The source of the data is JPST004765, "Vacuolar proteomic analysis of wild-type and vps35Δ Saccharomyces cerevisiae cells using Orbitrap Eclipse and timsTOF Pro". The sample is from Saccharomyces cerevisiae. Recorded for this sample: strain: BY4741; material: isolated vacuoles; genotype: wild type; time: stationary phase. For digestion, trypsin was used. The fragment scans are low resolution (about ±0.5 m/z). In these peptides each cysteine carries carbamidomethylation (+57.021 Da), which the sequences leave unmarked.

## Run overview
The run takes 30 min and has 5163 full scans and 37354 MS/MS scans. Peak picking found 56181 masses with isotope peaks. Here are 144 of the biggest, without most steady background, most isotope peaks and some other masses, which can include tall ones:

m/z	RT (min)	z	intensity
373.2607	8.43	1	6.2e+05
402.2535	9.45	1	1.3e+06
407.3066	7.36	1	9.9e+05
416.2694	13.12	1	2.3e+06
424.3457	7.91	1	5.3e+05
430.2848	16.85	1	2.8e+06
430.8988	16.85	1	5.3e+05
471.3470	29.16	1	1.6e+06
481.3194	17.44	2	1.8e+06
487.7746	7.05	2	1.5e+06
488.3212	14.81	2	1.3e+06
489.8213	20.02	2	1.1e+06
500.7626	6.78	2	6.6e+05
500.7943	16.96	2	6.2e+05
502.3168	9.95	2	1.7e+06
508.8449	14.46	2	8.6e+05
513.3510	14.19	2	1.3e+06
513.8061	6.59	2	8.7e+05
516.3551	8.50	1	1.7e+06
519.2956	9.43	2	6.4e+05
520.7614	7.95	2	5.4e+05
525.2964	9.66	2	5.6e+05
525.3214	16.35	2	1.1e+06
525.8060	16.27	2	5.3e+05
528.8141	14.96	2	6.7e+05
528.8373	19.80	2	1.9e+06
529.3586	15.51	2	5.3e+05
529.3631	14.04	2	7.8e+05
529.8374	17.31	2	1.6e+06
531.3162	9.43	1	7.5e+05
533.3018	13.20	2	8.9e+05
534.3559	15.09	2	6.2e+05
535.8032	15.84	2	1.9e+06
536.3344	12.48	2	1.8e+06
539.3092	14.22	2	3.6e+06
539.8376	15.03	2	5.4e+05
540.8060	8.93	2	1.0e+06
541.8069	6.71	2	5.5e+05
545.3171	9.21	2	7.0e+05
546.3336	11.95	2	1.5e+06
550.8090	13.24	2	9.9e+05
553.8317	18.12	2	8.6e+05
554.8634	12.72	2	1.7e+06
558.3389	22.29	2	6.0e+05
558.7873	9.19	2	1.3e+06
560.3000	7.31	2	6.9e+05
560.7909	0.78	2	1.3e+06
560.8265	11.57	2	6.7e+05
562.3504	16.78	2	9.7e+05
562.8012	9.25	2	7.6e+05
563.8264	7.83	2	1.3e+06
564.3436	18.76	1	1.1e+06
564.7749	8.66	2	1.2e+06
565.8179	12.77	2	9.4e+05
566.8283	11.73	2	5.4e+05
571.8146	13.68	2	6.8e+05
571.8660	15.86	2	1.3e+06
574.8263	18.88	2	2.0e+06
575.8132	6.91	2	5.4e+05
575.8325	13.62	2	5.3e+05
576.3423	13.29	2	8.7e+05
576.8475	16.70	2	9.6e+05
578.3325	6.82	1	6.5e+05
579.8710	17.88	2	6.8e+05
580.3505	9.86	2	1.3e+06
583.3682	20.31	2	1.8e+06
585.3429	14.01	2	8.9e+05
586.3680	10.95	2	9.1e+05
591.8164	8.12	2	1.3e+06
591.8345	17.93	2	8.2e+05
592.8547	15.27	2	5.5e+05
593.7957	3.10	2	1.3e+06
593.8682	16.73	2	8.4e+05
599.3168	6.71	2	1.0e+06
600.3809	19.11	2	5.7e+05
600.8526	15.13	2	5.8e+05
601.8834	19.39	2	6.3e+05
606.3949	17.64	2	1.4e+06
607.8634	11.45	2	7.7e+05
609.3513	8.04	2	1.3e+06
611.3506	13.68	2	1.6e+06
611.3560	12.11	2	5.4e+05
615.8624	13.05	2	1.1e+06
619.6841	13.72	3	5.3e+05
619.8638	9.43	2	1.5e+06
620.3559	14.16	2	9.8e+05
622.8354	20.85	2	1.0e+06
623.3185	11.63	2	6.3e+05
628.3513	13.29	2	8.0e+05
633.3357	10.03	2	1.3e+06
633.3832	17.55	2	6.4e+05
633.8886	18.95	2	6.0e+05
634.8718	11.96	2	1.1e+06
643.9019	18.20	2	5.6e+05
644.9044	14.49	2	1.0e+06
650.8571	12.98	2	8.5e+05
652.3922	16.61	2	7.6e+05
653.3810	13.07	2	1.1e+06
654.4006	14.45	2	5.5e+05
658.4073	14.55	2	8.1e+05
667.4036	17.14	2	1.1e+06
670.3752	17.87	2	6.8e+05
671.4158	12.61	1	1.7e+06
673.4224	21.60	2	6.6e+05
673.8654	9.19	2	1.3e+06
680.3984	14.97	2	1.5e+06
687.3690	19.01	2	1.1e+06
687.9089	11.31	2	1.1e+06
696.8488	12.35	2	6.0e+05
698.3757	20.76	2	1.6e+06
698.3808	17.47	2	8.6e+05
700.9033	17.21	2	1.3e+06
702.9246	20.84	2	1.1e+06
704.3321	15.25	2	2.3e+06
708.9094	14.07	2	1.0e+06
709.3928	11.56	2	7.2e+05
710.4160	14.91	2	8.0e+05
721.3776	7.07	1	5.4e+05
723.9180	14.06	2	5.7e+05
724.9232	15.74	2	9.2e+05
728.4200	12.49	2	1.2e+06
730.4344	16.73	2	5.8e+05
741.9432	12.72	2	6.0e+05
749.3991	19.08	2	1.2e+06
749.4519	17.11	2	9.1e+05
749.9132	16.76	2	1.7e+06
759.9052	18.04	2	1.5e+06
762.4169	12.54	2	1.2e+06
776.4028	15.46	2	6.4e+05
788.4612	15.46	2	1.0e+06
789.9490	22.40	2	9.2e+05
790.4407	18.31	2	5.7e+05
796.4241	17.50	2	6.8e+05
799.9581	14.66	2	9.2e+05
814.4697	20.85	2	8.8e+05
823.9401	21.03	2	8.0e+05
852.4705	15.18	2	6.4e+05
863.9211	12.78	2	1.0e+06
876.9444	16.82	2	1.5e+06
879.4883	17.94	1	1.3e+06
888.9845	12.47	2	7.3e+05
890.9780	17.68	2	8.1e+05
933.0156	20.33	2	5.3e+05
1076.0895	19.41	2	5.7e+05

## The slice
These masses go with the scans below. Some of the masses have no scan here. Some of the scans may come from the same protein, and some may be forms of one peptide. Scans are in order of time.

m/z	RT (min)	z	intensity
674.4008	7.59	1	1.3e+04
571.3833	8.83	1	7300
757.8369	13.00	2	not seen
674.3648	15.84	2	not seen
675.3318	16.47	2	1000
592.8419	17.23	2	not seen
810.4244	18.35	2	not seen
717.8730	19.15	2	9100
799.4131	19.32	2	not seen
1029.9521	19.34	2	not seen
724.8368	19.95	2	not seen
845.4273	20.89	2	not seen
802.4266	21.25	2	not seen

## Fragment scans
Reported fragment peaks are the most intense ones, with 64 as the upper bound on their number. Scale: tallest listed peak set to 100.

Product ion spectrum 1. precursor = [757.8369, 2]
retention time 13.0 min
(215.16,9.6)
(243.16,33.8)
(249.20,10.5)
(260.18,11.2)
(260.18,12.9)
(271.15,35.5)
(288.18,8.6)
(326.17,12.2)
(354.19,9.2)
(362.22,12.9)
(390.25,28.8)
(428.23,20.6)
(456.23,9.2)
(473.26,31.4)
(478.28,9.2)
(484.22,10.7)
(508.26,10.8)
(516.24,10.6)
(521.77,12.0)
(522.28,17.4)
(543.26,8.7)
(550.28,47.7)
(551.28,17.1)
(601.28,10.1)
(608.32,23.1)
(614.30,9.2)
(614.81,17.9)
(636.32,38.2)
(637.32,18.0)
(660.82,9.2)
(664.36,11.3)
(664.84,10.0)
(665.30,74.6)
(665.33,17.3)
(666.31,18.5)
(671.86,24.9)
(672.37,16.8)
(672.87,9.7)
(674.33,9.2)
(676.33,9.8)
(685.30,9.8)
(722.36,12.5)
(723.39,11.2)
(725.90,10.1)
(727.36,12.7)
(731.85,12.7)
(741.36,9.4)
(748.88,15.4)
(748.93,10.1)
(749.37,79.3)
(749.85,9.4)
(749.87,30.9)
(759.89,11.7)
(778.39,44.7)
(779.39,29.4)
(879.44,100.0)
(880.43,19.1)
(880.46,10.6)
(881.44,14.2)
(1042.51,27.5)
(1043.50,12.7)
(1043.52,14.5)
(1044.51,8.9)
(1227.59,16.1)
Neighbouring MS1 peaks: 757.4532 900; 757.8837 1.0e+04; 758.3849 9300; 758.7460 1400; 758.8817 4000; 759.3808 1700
Call: WTGQYTLDCNTR
Confidence: 99%
Other contenders: none in contention
Identified fragments: 390.25 = y3, 550.28 = y4, 665.30 = y5, 778.39 = y6, 879.44 = y7, 1042.51 = y8, 521.77 = y8^2, 1227.59 = y10, 614.30 = y10^2, 664.84 = y11^2, 288.18 = b2, 473.26 = b4, 636.32 = b5, 456.23 = b4-NH3, 260.18 = a2, 608.32 = a5, 748.88 = precursor-H2O^2, 551.28 = y4 isotope, 637.32 = b5 isotope, 880.43 = y7 isotope, 1043.50 = y8 isotope

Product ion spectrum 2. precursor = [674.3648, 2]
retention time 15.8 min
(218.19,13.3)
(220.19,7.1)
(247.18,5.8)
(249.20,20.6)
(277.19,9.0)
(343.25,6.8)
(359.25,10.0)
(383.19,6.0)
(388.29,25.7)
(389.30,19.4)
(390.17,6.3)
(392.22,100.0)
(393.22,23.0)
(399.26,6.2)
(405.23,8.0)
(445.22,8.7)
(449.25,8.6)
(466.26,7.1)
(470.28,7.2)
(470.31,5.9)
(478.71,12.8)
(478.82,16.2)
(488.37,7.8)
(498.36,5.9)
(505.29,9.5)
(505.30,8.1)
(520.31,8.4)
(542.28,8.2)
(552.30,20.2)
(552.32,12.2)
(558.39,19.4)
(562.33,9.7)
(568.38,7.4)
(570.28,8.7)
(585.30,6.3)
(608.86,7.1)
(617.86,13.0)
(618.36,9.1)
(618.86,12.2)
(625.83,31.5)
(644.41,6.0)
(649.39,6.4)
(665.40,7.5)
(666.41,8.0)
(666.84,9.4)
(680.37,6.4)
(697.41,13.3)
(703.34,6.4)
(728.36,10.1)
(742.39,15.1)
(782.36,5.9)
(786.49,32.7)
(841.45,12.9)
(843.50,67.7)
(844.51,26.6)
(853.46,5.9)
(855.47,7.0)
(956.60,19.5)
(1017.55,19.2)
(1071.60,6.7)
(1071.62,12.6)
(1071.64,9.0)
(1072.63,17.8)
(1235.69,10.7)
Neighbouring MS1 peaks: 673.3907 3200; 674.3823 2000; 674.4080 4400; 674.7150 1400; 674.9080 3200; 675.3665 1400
Call: IYDLGNNAVGLAK
Confidence: 99%
Other contenders: none in contention
Identified fragments: 218.19 = y2, 388.29 = y4, 558.39 = y6, 786.49 = y8, 843.50 = y9, 956.60 = y10, 478.82 = y10^2, 1071.62 = y11, 617.86 = y12^2, 277.19 = b2, 392.22 = b3, 505.29 = b4, 562.33 = b5, 1017.55 = b10, 470.31 = y5-NH3, 608.86 = y12-H2O^2, 249.20 = a2, 665.40 = precursor-H2O^2, 393.22 = b3 isotope, 844.51 = y9 isotope

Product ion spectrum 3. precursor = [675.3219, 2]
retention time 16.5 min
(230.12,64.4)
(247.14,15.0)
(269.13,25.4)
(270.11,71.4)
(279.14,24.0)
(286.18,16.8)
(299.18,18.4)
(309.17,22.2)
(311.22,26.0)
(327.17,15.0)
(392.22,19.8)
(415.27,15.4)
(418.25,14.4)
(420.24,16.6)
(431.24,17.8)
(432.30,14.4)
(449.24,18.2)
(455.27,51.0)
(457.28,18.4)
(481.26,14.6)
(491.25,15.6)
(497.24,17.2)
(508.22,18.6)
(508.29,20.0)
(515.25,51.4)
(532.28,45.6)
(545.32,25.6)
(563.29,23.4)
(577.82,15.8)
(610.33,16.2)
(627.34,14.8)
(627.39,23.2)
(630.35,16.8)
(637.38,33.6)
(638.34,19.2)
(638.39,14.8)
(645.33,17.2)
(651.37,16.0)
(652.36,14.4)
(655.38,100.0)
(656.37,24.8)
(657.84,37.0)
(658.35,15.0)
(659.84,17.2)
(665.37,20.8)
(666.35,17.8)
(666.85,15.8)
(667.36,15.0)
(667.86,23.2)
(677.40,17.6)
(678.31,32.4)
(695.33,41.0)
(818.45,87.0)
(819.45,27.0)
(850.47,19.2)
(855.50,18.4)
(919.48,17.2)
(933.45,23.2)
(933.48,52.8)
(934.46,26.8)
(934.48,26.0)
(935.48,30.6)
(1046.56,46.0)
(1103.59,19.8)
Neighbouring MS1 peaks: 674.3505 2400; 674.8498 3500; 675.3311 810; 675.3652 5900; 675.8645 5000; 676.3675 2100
Call: KYYSIYDLGNN
Confidence: 99%
Other contenders: none in contention
Identified fragments: 247.14 = y2, 532.28 = y5, 695.33 = y6, 455.27 = b3, 655.38 = b5, 818.45 = b6, 933.48 = b7, 1046.56 = b8, 1103.59 = b9, 230.12 = y2-NH3, 286.18 = y3-H2O, 678.31 = y6-NH3, 637.38 = b5-H2O, 627.39 = a5, 656.37 = b5 isotope, 819.45 = b6 isotope, 934.46 = b7 isotope

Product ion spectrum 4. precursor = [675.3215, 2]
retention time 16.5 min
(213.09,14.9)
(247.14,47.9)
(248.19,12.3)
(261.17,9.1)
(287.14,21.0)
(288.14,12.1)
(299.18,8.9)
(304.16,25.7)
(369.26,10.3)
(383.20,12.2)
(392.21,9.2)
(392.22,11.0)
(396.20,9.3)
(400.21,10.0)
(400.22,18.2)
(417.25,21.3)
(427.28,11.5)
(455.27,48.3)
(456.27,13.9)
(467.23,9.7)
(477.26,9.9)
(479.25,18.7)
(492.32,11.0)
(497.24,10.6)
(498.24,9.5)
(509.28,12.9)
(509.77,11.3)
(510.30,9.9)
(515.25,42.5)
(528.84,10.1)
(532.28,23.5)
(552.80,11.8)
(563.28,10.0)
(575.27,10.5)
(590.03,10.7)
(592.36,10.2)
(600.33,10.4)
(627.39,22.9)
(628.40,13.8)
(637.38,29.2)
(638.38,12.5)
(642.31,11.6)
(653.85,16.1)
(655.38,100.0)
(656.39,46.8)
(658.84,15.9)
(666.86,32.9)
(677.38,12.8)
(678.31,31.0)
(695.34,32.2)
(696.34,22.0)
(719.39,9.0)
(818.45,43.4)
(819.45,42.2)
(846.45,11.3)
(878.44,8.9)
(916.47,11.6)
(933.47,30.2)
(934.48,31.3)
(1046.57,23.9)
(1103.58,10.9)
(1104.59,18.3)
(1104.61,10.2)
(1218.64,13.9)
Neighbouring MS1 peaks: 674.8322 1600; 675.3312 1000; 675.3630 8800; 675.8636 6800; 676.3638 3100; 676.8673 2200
The same precursor as scan 3 and at about the same time. Recurring here: that scan's b5, b6, b7, b8, b9, y2, y5 and y6.
Call: KYYSIYDLGNN
Confidence: 99%
Other contenders: none in contention
Identified fragments: 247.14 = y2, 304.16 = y3, 417.25 = y4, 532.28 = y5, 695.34 = y6, 455.27 = b3, 655.38 = b5, 818.45 = b6, 933.47 = b7, 1046.57 = b8, 1103.58 = b9, 287.14 = y3-NH3, 400.22 = y4-NH3, 678.31 = y6-NH3, 878.44 = y8-NH3, 637.38 = b5-H2O, 916.47 = b7-NH3, 427.28 = a3, 627.39 = a5, 456.27 = b3 isotope, 656.39 = b5 isotope

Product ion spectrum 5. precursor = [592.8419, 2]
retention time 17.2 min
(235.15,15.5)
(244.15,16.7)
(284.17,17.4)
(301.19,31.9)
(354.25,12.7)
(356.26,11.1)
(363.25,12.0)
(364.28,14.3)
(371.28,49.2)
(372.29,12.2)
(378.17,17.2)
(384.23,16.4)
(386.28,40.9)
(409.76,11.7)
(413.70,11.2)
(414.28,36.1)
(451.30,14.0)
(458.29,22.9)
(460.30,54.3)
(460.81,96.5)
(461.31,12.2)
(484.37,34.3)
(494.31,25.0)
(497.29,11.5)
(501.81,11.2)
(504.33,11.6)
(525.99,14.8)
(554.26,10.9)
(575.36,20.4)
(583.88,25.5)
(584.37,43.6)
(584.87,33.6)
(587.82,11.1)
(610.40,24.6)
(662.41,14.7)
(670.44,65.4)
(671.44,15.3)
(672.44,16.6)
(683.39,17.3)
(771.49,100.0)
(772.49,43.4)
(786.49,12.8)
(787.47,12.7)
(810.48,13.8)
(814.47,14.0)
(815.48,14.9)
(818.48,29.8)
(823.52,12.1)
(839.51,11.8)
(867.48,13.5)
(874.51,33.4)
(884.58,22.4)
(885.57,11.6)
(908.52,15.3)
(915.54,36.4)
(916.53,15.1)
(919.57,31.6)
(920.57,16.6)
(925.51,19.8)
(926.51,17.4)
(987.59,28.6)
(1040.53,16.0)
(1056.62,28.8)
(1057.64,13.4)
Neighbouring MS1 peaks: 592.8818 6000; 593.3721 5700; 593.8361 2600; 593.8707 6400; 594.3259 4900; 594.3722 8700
Call: KGDITWLPVR
Confidence: 99%
Other contenders: none in contention
Identified fragments: 371.28 = y3, 484.37 = y4, 670.44 = y5, 771.49 = y6, 884.58 = y7, 1056.62 = y9, 301.19 = b3, 414.28 = b4, 814.47 = b7, 354.25 = y3-NH3, 284.17 = b3-NH3, 497.29 = b5-H2O, 683.39 = b6-H2O, 786.49 = a7, 386.28 = y6^2 or a4, 583.88 = precursor-H2O^2, 372.29 = y3 isotope, 671.44 = y5 isotope, 772.49 = y6 isotope, 885.57 = y7 isotope, 1057.64 = y9 isotope

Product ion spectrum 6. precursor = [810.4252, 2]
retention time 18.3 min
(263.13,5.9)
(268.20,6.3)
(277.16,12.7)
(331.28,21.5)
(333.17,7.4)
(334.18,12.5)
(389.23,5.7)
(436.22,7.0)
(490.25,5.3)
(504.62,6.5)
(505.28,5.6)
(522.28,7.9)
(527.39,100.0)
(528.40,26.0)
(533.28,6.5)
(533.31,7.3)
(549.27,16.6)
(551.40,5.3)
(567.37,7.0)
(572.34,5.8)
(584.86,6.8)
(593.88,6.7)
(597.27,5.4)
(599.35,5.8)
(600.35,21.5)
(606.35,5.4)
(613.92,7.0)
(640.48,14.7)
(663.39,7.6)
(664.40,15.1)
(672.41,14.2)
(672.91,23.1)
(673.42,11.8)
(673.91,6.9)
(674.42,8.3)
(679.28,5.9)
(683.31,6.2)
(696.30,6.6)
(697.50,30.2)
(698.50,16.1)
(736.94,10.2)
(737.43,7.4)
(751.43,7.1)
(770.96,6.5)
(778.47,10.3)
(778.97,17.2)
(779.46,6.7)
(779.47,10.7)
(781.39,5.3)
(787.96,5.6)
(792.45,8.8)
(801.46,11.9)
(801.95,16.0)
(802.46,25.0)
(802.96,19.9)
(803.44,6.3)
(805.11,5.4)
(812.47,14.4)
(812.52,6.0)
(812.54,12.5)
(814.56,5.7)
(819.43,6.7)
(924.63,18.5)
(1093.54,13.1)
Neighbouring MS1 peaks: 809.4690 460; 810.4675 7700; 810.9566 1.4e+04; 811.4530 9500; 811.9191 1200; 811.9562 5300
Call: FEGTNM(ox)INGLPVAIK
Confidence: 99%
Other contenders: none in contention
Identified fragments: 331.28 = y3, 527.39 = y5, 640.48 = y6, 697.50 = y7, 924.63 = y9, 672.41 = y13^2, 736.94 = y14^2, 277.16 = b2, 334.18 = b3, 549.27 = b5, 696.30 = b6, 1093.54 = b10, 679.28 = b6-NH3, 792.45 = b7-NH3, 781.39 = a7, 801.46 = precursor-H2O^2, 528.40 = y5 isotope, 698.50 = y7 isotope

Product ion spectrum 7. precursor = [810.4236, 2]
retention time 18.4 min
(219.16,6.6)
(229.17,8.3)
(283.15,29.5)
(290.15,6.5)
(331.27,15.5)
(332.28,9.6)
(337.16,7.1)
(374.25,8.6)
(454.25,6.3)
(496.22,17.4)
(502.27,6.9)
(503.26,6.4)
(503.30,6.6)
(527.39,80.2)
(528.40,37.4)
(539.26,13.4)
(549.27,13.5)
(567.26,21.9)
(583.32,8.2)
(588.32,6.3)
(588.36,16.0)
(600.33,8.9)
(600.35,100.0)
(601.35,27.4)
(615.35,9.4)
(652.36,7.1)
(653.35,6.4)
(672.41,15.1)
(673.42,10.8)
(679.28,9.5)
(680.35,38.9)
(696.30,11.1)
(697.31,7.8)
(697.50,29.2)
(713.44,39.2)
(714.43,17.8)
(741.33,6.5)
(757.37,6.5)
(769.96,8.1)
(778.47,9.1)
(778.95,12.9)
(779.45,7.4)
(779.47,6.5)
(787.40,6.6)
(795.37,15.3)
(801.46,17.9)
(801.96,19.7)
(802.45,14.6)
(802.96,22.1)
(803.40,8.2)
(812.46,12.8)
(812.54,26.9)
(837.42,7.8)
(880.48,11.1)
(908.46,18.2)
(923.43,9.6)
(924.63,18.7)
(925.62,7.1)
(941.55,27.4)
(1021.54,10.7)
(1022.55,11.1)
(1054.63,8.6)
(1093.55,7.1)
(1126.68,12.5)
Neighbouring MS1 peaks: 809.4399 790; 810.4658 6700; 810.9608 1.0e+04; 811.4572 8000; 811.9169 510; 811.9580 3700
Call: FEGTNM(ox)INGLPVAIK
Confidence: 40%
Other contenders: none in contention
Identified fragments: 331.27 = y3, 527.39 = y5, 697.50 = y7, 924.63 = y9, 672.41 = y13^2, 549.27 = b5, 696.30 = b6, 923.43 = b8, 1093.55 = b10, 1054.63 = y10-NH3, 679.28 = b6-NH3, 801.46 = precursor-H2O^2, 528.40 = y5 isotope, 925.62 = y9 isotope

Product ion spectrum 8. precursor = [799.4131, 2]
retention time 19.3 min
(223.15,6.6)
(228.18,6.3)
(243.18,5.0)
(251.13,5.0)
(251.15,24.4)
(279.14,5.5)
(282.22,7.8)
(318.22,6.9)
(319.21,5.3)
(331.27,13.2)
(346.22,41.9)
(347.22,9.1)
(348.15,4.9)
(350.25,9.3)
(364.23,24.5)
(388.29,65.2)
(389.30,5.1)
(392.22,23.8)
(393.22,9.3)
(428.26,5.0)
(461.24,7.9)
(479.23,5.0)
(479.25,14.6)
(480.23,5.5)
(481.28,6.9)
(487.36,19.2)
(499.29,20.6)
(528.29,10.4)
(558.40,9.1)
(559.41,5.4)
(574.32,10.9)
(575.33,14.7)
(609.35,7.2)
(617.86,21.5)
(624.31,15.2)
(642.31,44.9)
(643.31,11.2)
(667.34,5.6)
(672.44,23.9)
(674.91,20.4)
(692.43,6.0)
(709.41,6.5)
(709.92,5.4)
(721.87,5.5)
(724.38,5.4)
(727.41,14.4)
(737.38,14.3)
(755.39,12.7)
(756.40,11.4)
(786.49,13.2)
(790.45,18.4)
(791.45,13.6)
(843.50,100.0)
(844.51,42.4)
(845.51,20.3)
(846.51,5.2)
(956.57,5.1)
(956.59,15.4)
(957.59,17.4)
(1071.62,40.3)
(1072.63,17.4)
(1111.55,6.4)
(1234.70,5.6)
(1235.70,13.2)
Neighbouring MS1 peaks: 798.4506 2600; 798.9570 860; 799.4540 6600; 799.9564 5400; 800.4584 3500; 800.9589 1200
Relative to scan 2, the neutral mass is about 250.10 Da heavier. Shared peaks include scan 2's y4, y6, y8, y9, y10, y11 and y12^2. Shifted by that mass: that scan's b3 to 642.31 (b5 here), b4 to 755.39 (b6 here).
Call: YSIYDLGNNAVGLAK
Confidence: 99%
Other contenders: none in contention
Identified fragments: 331.27 = y3, 388.29 = y4, 487.36 = y5, 558.40 = y6, 672.44 = y7, 786.49 = y8, 843.50 = y9, 956.59 = y10, 1071.62 = y11, 1234.70 = y12, 617.86 = y12^2, 251.15 = b2, 364.23 = b3, 642.31 = b5, 755.39 = b6, 1111.55 = b10, 346.22 = b3-H2O, 624.31 = b5-H2O, 737.38 = b6-H2O, 223.15 = a2, 499.29 = a4, 727.41 = a6, 790.45 = precursor-H2O^2, 389.30 = y4 isotope, 643.31 = b5 isotope, 844.51 = y9 isotope, 1072.63 = y11 isotope

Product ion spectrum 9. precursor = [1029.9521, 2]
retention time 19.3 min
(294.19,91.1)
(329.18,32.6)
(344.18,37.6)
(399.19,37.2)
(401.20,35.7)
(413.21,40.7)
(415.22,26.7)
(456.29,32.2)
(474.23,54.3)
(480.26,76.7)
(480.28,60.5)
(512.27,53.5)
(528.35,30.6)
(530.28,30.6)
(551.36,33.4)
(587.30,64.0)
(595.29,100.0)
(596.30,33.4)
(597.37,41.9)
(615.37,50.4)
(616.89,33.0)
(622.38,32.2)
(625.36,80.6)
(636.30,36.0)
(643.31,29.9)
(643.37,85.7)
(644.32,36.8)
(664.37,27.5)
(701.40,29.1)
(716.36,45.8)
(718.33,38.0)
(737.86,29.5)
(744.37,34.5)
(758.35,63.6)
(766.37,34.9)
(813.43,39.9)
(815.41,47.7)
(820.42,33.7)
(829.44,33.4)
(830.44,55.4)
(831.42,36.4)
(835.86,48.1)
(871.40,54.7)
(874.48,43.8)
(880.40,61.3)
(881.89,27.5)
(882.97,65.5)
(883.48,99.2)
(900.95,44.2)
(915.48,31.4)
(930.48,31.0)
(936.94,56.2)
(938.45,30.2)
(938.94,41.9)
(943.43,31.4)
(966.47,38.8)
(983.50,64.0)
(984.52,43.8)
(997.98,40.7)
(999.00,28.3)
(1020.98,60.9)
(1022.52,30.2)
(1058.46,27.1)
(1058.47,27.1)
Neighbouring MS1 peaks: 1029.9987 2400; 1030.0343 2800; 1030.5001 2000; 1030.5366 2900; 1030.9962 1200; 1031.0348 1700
Call: SVLDDLGETADGQYDWM(ox)K
Confidence: 99%
Other contenders: none in contention
Identified fragments: 294.19 = y2, 480.26 = y3, 595.29 = y4, 758.35 = y5, 943.43 = y7, 1058.46 = y8, 880.40 = y15^2, 936.94 = y16^2, 415.22 = b4, 530.28 = b5, 643.37 = b6, 829.44 = b8, 930.48 = b9, 512.27 = b5-H2O, 625.36 = b6-H2O, 1020.98 = precursor-H2O^2, 596.30 = y4 isotope, 644.32 = b6 isotope

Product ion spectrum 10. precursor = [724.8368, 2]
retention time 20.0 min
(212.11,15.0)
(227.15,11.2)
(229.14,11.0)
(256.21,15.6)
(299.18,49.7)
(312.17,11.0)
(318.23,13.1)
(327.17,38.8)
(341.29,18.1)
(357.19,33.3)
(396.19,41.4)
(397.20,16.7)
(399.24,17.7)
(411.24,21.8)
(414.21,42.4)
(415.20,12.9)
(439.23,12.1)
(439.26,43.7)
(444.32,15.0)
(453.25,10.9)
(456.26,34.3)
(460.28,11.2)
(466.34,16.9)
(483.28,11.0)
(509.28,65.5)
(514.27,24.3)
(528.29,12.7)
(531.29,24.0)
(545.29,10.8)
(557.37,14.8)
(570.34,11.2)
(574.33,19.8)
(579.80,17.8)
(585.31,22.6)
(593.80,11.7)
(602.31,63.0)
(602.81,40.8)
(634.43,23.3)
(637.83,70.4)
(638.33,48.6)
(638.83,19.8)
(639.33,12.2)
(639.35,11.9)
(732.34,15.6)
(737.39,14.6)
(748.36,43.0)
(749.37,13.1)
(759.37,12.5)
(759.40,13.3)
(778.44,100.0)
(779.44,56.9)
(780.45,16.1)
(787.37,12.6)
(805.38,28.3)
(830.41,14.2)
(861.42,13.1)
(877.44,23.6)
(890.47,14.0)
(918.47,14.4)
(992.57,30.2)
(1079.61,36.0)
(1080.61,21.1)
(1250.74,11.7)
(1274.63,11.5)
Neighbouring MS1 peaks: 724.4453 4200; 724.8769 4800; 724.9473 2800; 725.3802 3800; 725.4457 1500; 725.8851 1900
Call: YYSIYDLGNNAVG
Confidence: 99%
Other contenders: none in contention
Identified fragments: 531.29 = y6, 759.40 = y8, 327.17 = b2, 414.21 = b3, 805.38 = b6, 918.47 = b7, 1274.63 = b11, 456.26 = y5-H2O, 514.27 = y6-NH3, 396.19 = b3-H2O, 509.28 = b4-H2O, 787.37 = b6-H2O, 299.18 = a2, 415.20 = b3 isotope

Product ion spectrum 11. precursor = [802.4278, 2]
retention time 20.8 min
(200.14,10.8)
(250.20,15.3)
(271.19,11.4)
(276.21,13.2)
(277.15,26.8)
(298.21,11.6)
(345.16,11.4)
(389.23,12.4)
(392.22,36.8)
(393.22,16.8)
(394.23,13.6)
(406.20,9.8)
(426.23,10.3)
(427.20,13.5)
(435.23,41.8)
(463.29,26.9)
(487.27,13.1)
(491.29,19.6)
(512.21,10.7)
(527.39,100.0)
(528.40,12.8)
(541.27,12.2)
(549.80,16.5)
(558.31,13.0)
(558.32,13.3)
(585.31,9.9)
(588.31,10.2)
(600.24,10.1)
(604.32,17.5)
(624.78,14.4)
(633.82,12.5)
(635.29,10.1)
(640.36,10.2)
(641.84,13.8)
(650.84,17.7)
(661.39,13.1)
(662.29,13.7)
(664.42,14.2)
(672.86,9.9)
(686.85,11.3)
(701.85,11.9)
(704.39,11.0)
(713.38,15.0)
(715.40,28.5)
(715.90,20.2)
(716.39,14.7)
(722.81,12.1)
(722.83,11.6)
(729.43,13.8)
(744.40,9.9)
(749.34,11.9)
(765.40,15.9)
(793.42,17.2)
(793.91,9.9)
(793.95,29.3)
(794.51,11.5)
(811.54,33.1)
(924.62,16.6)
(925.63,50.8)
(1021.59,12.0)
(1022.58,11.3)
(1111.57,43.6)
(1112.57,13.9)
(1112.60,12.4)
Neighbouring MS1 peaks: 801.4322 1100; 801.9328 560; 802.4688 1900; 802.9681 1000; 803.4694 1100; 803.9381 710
Against scan 6, this peptide measures about 15.99 Da lighter. Shared peaks include that scan's b2, y5, y6 and y9. Shifted by that mass, divided by the ion's charge: scan 6's y13^2 to 664.42.
Call: FEGTNMINGLPVAIK
Confidence: 99%
Other contenders: none in contention
Identified fragments: 527.39 = y5, 640.36 = y6, 811.54 = y8, 924.62 = y9, 664.42 = y13^2, 277.15 = b2, 435.23 = b4, 662.29 = b6-H2O, 765.40 = a7, 528.40 = y5 isotope

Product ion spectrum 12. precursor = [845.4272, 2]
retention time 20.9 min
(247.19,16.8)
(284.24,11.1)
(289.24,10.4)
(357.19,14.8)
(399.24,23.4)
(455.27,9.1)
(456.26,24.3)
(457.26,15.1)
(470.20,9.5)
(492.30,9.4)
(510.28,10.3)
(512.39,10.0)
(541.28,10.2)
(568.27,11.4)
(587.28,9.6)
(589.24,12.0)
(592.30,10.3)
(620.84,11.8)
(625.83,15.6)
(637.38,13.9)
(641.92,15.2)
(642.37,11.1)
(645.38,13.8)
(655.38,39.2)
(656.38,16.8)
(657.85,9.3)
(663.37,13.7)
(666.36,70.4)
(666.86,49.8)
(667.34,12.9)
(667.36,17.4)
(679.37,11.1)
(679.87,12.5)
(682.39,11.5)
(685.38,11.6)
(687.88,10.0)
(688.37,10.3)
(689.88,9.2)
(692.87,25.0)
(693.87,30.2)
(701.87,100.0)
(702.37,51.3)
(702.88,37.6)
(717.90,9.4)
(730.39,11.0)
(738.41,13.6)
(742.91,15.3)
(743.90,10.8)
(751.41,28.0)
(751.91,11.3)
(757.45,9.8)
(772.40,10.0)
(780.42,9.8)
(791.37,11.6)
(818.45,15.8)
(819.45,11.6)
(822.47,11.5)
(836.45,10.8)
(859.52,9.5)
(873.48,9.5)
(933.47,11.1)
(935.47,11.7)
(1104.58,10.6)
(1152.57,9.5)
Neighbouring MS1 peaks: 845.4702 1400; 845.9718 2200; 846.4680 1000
Relative to scan 3, the neutral mass is about 340.21 Da heavier. Shared peaks include that scan's b3, b5, b6 and b7. Shifted by that mass: that scan's y2 to 587.28 (y6 here).
Call: KYYSIYDLGNNAVGL
Confidence: 99%
Other contenders: none in contention
Identified fragments: 587.28 = y6, 757.45 = y8, 455.27 = b3, 655.38 = b5, 818.45 = b6, 933.47 = b7, 666.36 = b11^2, 701.87 = b12^2, 456.26 = y5-NH3, 637.38 = b5-H2O, 836.45 = precursor-H2O^2, 656.38 = b5 isotope

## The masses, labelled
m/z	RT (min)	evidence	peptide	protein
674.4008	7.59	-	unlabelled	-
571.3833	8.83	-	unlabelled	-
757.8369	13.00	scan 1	WTGQYTLDCNTR	PEP4
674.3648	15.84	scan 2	IYDLGNNAVGLAK	PEP4
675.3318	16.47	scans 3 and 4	KYYSIYDLGNN	PEP4
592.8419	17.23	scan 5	KGDITWLPVR	PEP4
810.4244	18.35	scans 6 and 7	FEGTNM(ox)INGLPVAIK	YCK2
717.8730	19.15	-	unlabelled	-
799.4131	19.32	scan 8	YSIYDLGNNAVGLAK	PEP4
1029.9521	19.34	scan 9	SVLDDLGETADGQYDWM(ox)K	YCK2 (or a close relative)
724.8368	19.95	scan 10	YYSIYDLGNNAVG	PEP4
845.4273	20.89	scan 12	KYYSIYDLGNNAVGL	PEP4
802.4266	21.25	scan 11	FEGTNMINGLPVAIK	YCK2

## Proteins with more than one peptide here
- Scans 1, 2, 3, 4, 5, 8, 10 and 12: 7 peptides of Saccharopepsin (PEP4, P07267). These scans cover residues 256-265, 320-331 and 387-403 of its 405 residues.
- Scans 6, 9 and 11: 2 peptides of Casein kinase I homolog 2 (YCK2, P23292). These scans cover residues 91-105 and 344-361 of its 546 residues. 1 of the peptides could also come from a close relative. Scan 7 may belong here too.